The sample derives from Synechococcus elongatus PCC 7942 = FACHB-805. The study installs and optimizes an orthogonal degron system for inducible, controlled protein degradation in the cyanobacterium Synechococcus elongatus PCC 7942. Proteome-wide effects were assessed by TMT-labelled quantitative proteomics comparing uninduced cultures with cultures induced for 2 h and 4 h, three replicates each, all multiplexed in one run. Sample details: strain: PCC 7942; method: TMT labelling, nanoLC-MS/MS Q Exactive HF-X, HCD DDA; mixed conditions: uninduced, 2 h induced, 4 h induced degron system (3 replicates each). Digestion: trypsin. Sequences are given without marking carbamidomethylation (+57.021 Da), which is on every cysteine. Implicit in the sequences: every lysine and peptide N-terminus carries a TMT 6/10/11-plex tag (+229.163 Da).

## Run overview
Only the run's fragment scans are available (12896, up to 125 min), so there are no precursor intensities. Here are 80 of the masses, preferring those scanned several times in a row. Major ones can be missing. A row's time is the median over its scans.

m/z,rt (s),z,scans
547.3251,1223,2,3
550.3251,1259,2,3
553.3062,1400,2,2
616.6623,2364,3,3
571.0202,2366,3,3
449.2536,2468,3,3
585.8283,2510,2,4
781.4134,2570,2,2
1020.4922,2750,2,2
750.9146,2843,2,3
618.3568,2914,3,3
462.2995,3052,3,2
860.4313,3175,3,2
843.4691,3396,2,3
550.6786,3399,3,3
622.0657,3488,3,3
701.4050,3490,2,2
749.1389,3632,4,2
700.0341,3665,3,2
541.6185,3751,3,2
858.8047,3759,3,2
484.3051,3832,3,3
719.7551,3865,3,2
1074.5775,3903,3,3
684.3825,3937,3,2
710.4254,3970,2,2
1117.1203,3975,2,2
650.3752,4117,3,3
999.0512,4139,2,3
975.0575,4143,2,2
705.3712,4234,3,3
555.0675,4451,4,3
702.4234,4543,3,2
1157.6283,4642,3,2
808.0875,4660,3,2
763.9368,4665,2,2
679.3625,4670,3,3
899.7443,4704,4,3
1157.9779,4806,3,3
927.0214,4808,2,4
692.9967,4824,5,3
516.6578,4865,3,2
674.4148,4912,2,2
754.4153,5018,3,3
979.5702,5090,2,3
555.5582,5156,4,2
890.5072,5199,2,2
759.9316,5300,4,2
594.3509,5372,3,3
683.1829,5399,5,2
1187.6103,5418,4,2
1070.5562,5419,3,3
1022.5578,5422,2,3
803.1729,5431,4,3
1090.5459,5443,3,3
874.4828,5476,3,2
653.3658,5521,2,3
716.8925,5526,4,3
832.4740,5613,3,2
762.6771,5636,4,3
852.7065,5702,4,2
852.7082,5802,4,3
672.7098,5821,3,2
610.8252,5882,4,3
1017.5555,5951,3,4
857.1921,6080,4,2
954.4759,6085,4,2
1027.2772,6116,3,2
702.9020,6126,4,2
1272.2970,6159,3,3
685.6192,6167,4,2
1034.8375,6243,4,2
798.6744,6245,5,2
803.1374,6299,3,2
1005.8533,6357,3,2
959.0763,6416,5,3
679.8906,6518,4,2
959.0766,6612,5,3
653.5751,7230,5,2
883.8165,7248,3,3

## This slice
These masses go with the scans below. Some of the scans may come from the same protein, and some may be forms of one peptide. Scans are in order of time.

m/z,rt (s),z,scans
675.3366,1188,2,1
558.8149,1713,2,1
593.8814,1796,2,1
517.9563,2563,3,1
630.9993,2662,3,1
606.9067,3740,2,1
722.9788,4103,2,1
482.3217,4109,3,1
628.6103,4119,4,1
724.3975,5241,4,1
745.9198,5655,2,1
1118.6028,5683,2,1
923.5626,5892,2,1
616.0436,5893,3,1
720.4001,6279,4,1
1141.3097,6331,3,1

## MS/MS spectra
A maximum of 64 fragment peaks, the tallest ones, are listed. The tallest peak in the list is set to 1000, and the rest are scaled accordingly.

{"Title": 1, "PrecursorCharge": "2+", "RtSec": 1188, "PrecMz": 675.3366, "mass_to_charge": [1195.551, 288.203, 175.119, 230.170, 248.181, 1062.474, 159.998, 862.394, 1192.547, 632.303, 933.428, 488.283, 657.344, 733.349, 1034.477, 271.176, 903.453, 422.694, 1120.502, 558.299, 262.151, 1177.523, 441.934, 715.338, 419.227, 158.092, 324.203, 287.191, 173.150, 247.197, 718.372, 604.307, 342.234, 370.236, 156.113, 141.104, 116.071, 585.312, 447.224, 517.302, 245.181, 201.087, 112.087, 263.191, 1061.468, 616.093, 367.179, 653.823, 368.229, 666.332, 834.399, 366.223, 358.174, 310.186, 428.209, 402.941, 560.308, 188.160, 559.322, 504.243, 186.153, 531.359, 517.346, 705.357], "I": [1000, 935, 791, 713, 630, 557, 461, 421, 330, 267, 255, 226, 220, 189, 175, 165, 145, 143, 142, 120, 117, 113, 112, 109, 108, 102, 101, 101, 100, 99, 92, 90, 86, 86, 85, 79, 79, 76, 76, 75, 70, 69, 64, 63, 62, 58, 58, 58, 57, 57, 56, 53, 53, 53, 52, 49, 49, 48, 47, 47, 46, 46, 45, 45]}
Fragment matches:
175.119 → y_1
288.203 → y_2
488.283 → y_4
718.372 → y_6
903.453 → y_8
287.191 → b_1
447.224 → b_2
504.243 → b_3
632.303 → b_4
733.349 → b_5
862.394 → b_6
933.428 → b_7
1062.474 → b_8
158.092 → y_1-NH3
271.176 → y_2-NH3
715.338 → b_5-H2O
419.227 → a_2
604.307 → a_4
705.357 → a_5
834.399 → a_6
1034.477 → a_8
666.332 → precursor-H2O++
201.087 → internal EA
112.087 → imm R-NH3
230.170 → intact tag
Ranking:
* GCGQTEAEIR 99%

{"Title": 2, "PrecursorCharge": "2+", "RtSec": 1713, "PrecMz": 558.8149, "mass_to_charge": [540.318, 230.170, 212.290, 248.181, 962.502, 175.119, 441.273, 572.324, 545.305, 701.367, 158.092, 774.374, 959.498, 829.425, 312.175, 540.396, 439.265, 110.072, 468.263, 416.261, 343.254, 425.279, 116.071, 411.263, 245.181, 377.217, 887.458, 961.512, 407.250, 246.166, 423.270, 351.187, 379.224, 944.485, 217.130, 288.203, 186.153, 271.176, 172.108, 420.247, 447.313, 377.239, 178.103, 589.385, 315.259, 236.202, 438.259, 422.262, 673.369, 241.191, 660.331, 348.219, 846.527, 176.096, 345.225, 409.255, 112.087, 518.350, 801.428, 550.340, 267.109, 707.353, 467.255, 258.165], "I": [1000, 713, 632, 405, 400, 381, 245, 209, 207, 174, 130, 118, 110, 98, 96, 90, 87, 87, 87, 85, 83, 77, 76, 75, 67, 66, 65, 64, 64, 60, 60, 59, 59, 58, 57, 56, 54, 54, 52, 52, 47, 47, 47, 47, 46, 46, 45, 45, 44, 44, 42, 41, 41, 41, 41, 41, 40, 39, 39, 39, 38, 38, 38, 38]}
Fragment matches:
175.119 → y_1
288.203 → y_2
416.261 → y_3
545.305 → y_4
660.331 → y_5
774.374 → y_6
343.254 → b_1
572.324 → b_3
701.367 → b_4
829.425 → b_5
158.092 → y_1-NH3
271.176 → y_2-NH3
315.259 → a_1
673.369 → a_4
801.428 → a_5
112.087 → imm R-NH3
230.170 → intact tag
Ranking:
* INDEQLR 99%

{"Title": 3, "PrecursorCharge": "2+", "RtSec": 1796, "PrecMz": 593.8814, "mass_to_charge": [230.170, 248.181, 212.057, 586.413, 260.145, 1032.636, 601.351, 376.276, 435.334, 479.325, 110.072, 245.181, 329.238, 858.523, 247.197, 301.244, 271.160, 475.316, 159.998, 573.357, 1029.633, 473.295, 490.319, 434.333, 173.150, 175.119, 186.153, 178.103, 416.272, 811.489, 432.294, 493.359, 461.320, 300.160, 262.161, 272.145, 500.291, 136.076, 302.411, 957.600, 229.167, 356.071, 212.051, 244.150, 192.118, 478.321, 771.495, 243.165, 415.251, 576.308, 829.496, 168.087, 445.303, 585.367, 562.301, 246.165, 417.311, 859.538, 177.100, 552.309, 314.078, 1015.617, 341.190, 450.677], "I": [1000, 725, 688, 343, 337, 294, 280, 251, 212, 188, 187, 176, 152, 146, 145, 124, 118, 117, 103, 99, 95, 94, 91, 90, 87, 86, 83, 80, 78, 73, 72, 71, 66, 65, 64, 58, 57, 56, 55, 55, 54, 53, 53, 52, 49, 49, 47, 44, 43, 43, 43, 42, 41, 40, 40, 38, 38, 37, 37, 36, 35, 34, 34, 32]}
Fragment matches:
376.276 → y_1
586.413 → y_3
771.495 → y_5
858.523 → y_6
329.238 → b_1
416.272 → b_2
473.295 → b_3
601.351 → b_4
811.489 → b_6
301.244 → a_1
445.303 → a_3
573.357 → a_4
585.367 → precursor-NH3++
230.170 → intact tag
Ranking:
* VSGQPIK 99%

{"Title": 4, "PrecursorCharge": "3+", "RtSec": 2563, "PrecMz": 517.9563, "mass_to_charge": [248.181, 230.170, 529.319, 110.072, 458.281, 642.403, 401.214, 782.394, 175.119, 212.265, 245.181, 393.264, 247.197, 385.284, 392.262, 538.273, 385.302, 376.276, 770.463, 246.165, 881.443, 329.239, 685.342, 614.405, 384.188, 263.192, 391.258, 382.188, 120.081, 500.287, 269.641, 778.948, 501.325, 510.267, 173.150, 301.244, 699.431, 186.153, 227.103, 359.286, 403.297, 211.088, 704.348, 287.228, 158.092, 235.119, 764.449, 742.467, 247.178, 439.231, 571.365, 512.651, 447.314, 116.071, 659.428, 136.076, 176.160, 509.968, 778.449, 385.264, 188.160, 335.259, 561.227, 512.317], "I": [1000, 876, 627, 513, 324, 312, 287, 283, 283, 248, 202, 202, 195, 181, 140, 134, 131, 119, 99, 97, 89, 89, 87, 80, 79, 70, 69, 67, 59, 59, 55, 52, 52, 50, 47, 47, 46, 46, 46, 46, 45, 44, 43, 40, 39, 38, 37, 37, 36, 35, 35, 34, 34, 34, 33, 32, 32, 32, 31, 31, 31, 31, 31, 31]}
Fragment matches:
175.119 → y_1
401.214 → y_3
538.273 → y_4
269.641 → y_4++
685.342 → y_5
782.394 → y_6
329.239 → b_1
458.281 → b_2
529.319 → b_3
642.403 → b_4
770.463 → b_5
158.092 → y_1-NH3
384.188 → y_3-NH3
301.244 → a_1
501.325 → a_3
614.405 → a_4
742.467 → a_5
227.103 → internal PE
235.119 → internal HP
382.188 → internal PFH
110.072 → imm H
120.081 → imm F
230.170 → intact tag
Ranking:
* VEALQPFHPER 99%

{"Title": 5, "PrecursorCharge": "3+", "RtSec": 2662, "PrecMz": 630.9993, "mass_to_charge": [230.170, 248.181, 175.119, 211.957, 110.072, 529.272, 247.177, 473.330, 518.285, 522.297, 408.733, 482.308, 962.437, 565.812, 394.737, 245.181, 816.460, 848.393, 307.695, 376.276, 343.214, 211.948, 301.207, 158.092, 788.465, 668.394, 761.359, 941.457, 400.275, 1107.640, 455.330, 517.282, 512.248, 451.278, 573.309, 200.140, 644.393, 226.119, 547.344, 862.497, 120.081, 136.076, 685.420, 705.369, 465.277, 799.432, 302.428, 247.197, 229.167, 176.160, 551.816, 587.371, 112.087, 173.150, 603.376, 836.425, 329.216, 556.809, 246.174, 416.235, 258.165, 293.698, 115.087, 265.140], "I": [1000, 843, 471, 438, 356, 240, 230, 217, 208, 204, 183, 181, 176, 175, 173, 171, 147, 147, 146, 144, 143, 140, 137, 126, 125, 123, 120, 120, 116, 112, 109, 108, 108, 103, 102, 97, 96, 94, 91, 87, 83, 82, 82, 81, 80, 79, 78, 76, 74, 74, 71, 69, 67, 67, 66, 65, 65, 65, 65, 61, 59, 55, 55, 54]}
Fragment matches:
175.119 → y_1
529.272 → y_4
265.140 → y_4++
761.359 → y_6
848.393 → y_7
962.437 → y_8
307.695 → b_3++
685.420 → b_4
343.214 → b_4++
816.460 → b_5
408.733 → b_5++
465.277 → b_6++
522.297 → b_7++
565.812 → b_8++
158.092 → y_1-NH3
512.248 → y_4-NH3
668.394 → b_4-NH3
799.432 → b_5-NH3
556.809 → b_8-H2O++
788.465 → a_5
112.087 → imm R-NH3
230.170 → intact tag
Ranking:
* RVEAMINSMTPQER 99%
Another precursor seems to contribute: AVFAGGPGK [z=2] - y_1 376.276, b_2 400.275, b_3 547.344, y_4 587.371, y_5 644.393, y_7 862.497

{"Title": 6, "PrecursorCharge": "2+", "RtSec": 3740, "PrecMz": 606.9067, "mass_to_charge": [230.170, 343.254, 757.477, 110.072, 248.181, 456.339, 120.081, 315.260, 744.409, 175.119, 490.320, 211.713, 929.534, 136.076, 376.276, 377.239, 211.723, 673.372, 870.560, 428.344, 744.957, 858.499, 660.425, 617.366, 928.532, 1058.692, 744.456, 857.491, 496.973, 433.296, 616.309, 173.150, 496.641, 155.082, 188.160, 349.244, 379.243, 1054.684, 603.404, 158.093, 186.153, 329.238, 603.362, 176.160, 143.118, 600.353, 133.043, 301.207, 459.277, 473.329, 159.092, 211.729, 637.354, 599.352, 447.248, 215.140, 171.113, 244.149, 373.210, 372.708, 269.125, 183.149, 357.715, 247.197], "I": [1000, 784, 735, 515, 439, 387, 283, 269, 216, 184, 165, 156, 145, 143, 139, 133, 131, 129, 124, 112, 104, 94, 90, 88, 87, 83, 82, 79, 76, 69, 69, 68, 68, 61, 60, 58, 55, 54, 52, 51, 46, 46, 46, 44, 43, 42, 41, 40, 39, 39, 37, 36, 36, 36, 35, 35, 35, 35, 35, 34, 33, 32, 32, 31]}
Fragment matches:
376.276 → y_1
433.296 → y_2
490.320 → y_3
603.404 → y_4
660.425 → y_5
757.477 → y_6
379.243 → y_6++
870.560 → y_7
343.254 → b_1
456.339 → b_2
315.260 → a_1
428.344 → a_2
230.170 → intact tag
Ranking:
* LIPGLGGK 99%

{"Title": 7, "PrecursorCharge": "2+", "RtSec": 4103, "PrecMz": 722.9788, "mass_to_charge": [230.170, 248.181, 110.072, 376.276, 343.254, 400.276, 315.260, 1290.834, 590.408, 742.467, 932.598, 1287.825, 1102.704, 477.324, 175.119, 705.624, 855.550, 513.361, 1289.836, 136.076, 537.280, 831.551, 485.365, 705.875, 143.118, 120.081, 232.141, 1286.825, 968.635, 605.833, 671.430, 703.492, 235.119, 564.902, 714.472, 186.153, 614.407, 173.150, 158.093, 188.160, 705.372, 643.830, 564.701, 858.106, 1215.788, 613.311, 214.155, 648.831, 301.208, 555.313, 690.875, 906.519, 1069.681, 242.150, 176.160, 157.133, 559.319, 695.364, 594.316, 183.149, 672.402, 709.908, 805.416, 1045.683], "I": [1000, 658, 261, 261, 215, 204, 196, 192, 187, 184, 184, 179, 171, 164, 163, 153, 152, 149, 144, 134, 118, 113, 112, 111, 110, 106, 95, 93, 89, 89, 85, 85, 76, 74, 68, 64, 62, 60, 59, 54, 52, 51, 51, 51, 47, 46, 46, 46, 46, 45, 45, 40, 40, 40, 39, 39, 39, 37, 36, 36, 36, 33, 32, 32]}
Fragment matches:
376.276 → y_1
477.324 → y_2
590.408 → y_3
703.492 → y_4
831.551 → y_6
932.598 → y_7
1045.683 → y_8
1102.704 → y_9
343.254 → b_1
400.276 → b_2
513.361 → b_3
614.407 → b_4
671.430 → b_5
742.467 → b_6
855.550 → b_7
968.635 → b_8
1069.681 → b_9
315.260 → a_1
485.365 → a_3
714.472 → precursor-NH3++
242.150 → internal GAI
230.170 → intact tag
Ranking:
* IGITGAILTK 99%

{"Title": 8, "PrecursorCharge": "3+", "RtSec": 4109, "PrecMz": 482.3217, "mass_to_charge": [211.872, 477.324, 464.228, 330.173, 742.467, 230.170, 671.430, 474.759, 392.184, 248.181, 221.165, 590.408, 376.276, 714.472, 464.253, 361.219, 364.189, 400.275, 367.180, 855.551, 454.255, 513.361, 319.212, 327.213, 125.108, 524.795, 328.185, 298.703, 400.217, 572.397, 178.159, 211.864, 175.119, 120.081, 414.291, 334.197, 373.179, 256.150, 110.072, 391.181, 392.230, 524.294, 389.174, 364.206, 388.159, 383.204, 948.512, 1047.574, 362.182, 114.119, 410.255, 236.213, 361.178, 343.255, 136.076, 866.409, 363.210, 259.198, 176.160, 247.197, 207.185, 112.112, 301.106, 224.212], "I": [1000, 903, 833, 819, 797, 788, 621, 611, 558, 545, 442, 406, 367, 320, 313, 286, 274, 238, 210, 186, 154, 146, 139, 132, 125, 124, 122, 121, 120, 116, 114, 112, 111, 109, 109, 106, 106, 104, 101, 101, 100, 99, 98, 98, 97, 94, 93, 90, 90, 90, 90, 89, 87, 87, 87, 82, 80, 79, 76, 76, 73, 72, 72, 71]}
The same neutral mass as scan 7, in a different charge state and at about the same time. Recurring here: that scan's b_2, b_3, b_5, b_6, b_7, y_1, y_2 and y_3.
Fragment matches:
376.276 → y_1
477.324 → y_2
590.408 → y_3
343.255 → b_1
400.275 → b_2
513.361 → b_3
671.430 → b_5
742.467 → b_6
855.551 → b_7
572.397 → y_3-H2O
714.472 → a_6
230.170 → intact tag
Ranking:
* IGITGAILTK 99%

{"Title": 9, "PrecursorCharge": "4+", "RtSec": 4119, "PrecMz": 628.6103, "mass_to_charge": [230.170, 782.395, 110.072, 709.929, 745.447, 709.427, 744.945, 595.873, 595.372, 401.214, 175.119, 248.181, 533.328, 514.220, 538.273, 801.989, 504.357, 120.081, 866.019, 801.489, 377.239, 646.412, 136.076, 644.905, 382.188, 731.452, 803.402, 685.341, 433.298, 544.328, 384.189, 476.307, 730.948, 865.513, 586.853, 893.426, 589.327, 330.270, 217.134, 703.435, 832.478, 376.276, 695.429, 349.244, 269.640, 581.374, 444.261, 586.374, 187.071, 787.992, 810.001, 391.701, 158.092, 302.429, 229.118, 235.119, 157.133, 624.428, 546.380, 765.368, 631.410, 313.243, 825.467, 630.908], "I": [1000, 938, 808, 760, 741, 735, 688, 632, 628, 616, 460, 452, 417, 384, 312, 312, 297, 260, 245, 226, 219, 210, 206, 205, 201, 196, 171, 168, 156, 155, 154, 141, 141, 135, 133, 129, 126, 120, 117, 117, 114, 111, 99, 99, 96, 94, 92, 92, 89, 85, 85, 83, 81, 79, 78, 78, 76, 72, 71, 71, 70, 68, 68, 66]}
Relative to scan 4, this peptide measures about 959.57 Da heavier. Shared peaks include scan 4's y_1, y_3, y_4, y_4++, y_5 and y_6.
Fragment matches:
175.119 → y_1
401.214 → y_3
538.273 → y_4
269.640 → y_4++
685.341 → y_5
229.118 → y_5+++
782.395 → y_6
391.701 → y_6++
377.239 → b_1
476.307 → b_2
533.328 → b_3
646.412 → b_4
703.435 → b_5
832.478 → b_6
595.372 → b_7++
644.905 → b_8++
709.427 → b_9++
744.945 → b_10++
801.489 → b_11++
865.513 → b_12++
158.092 → y_1-NH3
384.189 → y_3-NH3
765.368 → y_6-NH3
893.426 → y_7-NH3
586.853 → b_7-NH3++
349.244 → a_1
187.071 → internal GE
235.119 → internal HP
382.188 → internal PFH
544.328 → internal GEK
586.374 → internal EKV
110.072 → imm H
120.081 → imm F
230.170 → intact tag
595.873 → b_7++ M+1
709.929 → b_9++ M+1
745.447 → b_10++ M+1
801.989 → b_11++ M+1
866.019 → b_12++ M+1
Ranking:
* FVGLGEKVEALQPFHPER 99%

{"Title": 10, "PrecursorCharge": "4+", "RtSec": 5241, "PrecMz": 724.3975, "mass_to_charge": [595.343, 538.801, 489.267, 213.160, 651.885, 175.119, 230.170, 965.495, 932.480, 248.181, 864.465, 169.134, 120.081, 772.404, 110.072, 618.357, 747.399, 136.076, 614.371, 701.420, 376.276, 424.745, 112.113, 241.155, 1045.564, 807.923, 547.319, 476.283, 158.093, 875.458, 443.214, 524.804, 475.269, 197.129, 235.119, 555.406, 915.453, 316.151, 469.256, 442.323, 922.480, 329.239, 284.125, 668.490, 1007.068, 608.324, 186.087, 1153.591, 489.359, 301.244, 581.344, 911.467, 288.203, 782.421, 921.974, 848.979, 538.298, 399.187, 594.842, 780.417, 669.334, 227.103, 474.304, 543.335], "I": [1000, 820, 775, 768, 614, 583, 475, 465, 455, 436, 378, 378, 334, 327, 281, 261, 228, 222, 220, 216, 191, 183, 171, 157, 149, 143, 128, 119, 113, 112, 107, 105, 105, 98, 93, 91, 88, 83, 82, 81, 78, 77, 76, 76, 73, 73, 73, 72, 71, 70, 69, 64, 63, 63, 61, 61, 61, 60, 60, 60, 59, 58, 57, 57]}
Fragment matches:
175.119 → y_1
476.283 → y_4
547.319 → y_5
618.357 → y_6
747.399 → y_7
875.458 → y_8
932.480 → y_9
1045.564 → y_10
543.335 → b_3
614.371 → b_4
424.745 → b_6++
489.267 → b_7++
538.801 → b_8++
595.343 → b_9++
651.885 → b_10++
701.420 → b_11++
158.093 → y_1-NH3
915.453 → y_9-NH3
186.087 → internal GQ
213.160 → internal VL
235.119 → internal PH
110.072 → imm H
230.170 → intact tag
Ranking:
* EAIAPHEVLLVVDSM(ox)IGQEAASLTR 99%

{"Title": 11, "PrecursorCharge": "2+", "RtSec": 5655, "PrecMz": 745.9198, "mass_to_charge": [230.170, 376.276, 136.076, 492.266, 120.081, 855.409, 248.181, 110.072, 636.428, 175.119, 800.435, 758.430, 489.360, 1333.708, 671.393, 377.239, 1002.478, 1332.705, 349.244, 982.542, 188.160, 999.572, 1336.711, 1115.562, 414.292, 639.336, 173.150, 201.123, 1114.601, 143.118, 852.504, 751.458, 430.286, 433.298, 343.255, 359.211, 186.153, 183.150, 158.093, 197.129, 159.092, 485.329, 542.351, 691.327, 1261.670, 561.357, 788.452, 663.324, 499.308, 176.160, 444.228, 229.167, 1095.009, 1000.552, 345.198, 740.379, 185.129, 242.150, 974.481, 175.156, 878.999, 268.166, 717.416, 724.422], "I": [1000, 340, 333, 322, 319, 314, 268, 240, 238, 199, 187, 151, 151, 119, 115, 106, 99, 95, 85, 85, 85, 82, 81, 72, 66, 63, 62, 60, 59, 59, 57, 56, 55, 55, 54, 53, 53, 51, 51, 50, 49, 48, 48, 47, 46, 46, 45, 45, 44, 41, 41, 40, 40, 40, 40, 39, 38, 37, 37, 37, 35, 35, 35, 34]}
Fragment matches:
376.276 → y_1
489.360 → y_2
636.428 → y_3
751.458 → y_4
852.504 → y_5
999.572 → y_6
1114.601 → y_7
377.239 → b_1
492.266 → b_2
639.336 → b_3
740.379 → b_4
855.409 → b_5
1002.478 → b_6
1115.562 → b_7
982.542 → y_6-NH3
349.244 → a_1
974.481 → a_6
120.081 → imm F
230.170 → intact tag
Ranking:
* FDFTDFLK 99%
Another precursor seems to contribute: IAAGEEISLLAGIPIGIKDNLCTR [z=4] - y_1 175.119, b_2 414.292, b_3 485.329, b_4 542.351, y_5 663.324, b_5 671.393, b_6 800.435, b_8 1000.552

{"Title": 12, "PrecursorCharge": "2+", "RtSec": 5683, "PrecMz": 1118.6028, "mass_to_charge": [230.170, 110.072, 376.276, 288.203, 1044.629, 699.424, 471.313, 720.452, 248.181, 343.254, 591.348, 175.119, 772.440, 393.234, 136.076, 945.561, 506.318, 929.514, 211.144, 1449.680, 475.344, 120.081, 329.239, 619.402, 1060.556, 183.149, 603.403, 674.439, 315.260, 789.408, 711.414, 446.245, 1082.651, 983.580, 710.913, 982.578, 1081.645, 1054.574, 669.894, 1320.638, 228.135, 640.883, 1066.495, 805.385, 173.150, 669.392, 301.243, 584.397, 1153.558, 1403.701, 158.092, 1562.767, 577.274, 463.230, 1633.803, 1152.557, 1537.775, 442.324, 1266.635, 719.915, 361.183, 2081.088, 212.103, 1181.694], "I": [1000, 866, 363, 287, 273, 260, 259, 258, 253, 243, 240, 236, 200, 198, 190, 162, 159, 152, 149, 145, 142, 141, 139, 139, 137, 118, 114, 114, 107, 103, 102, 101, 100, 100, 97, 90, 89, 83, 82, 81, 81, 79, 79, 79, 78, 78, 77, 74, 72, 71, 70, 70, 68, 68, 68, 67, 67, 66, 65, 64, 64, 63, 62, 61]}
Fragment matches:
376.276 → y_1
475.344 → y_2
603.403 → y_3
674.439 → y_4
1537.775 → y_11
343.254 → b_1
471.313 → b_2
584.397 → b_3
699.424 → b_4
929.514 → b_6
1060.556 → b_7
1320.638 → b_9
1449.680 → b_10
1562.767 → b_11
1633.803 → b_12
315.260 → a_1
230.170 → intact tag
Ranking:
* LQIDTEMMEELAQVK 99%

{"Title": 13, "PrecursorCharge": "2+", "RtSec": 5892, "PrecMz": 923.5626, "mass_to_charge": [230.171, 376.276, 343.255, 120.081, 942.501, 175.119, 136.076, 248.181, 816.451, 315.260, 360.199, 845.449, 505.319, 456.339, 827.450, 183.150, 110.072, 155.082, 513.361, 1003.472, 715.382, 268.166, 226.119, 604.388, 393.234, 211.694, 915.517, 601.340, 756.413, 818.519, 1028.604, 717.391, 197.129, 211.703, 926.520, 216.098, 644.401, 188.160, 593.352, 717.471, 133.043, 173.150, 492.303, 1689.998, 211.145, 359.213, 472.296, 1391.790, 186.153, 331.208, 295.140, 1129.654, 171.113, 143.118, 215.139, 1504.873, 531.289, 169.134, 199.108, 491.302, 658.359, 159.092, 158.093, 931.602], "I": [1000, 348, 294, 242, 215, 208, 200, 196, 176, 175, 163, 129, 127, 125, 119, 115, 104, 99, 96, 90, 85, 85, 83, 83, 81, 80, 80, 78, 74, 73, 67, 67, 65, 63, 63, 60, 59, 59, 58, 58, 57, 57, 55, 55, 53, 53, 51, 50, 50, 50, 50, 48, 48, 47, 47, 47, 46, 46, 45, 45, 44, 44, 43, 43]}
Fragment matches:
376.276 → y_1
505.319 → y_2
604.388 → y_3
717.471 → y_4
818.519 → y_5
931.602 → y_6
343.255 → b_1
456.339 → b_2
513.361 → b_3
644.401 → b_4
816.451 → b_6
915.517 → b_7
1028.604 → b_8
1129.654 → b_9
593.352 → y_9-NH3++
315.260 → a_1
230.171 → intact tag
Ranking:
* ILGMGDVLTLVEK 99%
Another precursor seems to contribute: ELEGGCQVPIGVNTAIADGTLTLTGM(ox)VASLDGQR [z=4] - y_1 175.119, y_3 360.199, b_2 472.296, b_3 601.340, b_4 658.359, b_5 715.382, y_8 845.449, b_7 1003.472

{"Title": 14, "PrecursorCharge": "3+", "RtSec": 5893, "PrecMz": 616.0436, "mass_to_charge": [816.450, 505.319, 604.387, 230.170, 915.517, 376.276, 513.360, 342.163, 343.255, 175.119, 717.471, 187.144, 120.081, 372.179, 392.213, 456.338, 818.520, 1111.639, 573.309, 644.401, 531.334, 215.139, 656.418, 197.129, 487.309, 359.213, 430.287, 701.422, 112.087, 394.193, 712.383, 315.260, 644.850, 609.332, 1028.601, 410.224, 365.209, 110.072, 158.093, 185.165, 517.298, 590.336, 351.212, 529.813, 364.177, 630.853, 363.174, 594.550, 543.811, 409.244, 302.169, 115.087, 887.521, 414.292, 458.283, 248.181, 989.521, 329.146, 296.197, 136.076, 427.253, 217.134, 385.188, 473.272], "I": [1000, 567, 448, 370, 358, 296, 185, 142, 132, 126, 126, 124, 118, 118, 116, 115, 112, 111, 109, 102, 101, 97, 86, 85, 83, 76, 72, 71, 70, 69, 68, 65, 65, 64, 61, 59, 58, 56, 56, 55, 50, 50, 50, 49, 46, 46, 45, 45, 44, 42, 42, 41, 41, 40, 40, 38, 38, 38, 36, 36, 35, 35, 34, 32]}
Same neutral mass as scan 13, in a different charge state and at about the same time. Shared peaks include scan 13's b_6, b_7, b_8, y_1, y_2, y_3, y_4 and y_5.
Fragment matches:
376.276 → y_1
505.319 → y_2
604.387 → y_3
717.471 → y_4
818.520 → y_5
343.255 → b_1
456.338 → b_2
513.360 → b_3
644.401 → b_4
701.422 → b_5
816.450 → b_6
915.517 → b_7
1028.601 → b_8
487.309 → y_2-H2O
1111.639 → b_9-H2O
315.260 → a_1
887.521 → a_7
187.144 → internal LT-CO
197.129 → internal LT-H2O
215.139 → internal LT
230.170 → intact tag
Ranking:
* ILGMGDVLTLVEK 99%

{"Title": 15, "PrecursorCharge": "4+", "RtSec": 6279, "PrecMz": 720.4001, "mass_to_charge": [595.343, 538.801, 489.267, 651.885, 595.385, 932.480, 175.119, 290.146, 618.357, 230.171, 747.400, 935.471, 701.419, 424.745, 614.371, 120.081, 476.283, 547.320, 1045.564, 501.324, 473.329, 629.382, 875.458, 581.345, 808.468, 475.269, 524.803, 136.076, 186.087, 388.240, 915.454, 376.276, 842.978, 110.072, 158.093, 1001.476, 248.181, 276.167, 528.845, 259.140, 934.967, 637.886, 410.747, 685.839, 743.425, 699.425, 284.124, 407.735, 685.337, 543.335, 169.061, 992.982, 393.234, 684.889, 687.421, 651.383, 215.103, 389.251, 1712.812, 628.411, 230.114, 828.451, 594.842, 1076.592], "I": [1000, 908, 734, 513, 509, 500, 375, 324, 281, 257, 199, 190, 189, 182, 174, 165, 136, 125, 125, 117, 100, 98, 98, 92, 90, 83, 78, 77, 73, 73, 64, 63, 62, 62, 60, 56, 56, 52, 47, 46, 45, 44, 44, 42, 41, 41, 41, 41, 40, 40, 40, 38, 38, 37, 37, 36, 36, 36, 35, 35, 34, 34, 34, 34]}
Compared with scan 10, the neutral mass is about 15.99 Da lighter. Shared peaks include that scan's y_1, y_4, y_5, y_6, y_7, y_8, y_9 and y_10.
Fragment matches:
175.119 → y_1
276.167 → y_2
389.251 → y_3
476.283 → y_4
547.320 → y_5
618.357 → y_6
747.400 → y_7
875.458 → y_8
932.480 → y_9
1045.564 → y_10
543.335 → b_3
614.371 → b_4
424.745 → b_6++
489.267 → b_7++
1076.592 → b_8
538.801 → b_8++
595.343 → b_9++
651.885 → b_10++
701.419 → b_11++
808.468 → b_13++
158.093 → y_1-NH3
259.140 → y_2-NH3
915.454 → y_9-NH3
842.978 → b_14-H2O++
186.087 → internal GQ
215.103 → internal VD
230.114 → internal AAS
110.072 → imm H
230.171 → intact tag
Ranking:
* EAIAPHEVLLVVDSMIGQEAASLTR 90%

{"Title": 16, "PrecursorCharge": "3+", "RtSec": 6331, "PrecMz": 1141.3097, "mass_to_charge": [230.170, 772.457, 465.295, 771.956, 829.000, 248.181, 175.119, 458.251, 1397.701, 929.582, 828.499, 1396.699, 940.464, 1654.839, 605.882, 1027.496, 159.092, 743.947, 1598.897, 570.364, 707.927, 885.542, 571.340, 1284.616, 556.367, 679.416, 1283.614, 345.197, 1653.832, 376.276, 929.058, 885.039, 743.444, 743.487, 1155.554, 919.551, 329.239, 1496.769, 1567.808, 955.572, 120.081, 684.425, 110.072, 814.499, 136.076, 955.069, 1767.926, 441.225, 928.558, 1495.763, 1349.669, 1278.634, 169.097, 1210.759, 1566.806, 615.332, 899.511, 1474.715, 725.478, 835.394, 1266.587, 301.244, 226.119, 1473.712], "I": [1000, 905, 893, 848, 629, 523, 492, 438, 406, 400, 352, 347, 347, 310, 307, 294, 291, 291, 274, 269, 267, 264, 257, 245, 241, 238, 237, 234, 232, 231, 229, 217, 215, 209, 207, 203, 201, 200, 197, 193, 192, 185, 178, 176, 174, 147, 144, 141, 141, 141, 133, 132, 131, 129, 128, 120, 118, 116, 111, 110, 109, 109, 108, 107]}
Fragment matches:
175.119 → y_1
458.251 → y_3
940.464 → y_7
1027.496 → y_8
1155.554 → y_9
1283.614 → y_10
1396.699 → y_11
1495.763 → y_12
1566.806 → y_13
1653.832 → y_14
329.239 → b_1
929.582 → b_4
465.295 → b_4++
570.364 → b_6++
1210.759 → b_7
605.882 → b_7++
679.416 → b_8++
707.927 → b_9++
743.444 → b_10++
771.956 → b_11++
828.499 → b_12++
885.039 → b_13++
928.558 → b_14++
441.225 → y_3-NH3
1266.587 → y_10-NH3
919.551 → b_14-H2O++
955.069 → b_15-H2O++
301.244 → a_1
226.119 → internal PQ
120.081 → imm F
159.092 → imm W
230.170 → intact tag
743.947 → b_10++ M+1
772.457 → b_11++ M+1
829.000 → b_12++ M+1
885.542 → b_13++ M+1
929.058 → b_14++ M+1
955.572 → b_15-H2O++ M+1
1284.616 → y_10 M+1
1397.701 → y_11 M+1
1496.769 → y_12 M+1
1567.808 → y_13 M+1
1654.839 → y_14 M+1
Ranking:
* VQKDPIAFGAGLLSAVLQQSPQQEPWR 99%

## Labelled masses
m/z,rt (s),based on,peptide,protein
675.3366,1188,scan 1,GCGQTEAEIR,ffh
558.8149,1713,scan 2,INDEQLR,ffh
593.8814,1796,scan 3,VSGQPIK,ffh
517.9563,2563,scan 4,VEALQPFHPER,ffh
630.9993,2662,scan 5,RVEAMINSMTPQER,ffh
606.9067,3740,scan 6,LIPGLGGK,ffh
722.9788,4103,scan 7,IGITGAILTK,ffh
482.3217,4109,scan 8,IGITGAILTK,ffh
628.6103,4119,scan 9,FVGLGEKVEALQPFHPER,ffh
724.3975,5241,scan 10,EAIAPHEVLLVVDSM(ox)IGQEAASLTR,ffh
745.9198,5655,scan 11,FDFTDFLK,ffh
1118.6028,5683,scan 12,LQIDTEMMEELAQVK,ffh
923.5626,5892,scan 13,ILGMGDVLTLVEK,ffh
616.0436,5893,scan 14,ILGMGDVLTLVEK,ffh
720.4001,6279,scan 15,EAIAPHEVLLVVDSMIGQEAASLTR,ffh
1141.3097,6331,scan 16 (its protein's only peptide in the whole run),VQKDPIAFGAGLLSAVLQQSPQQEPWR,Uncharacterized protein (Q31MM5) (rests on one peptide)

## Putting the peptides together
- Scans 1, 2, 3, 4, 5, 6, 7, 8, 9, 10, 11, 12, 13, 14 and 15: 12 peptides of Signal recognition particle protein (ffh, Q55311). These scans cover residues 194-233, 239-248, 264-288, 293-305, 327-334, 351-365, 373-386 and 405-414 of its 485 residues.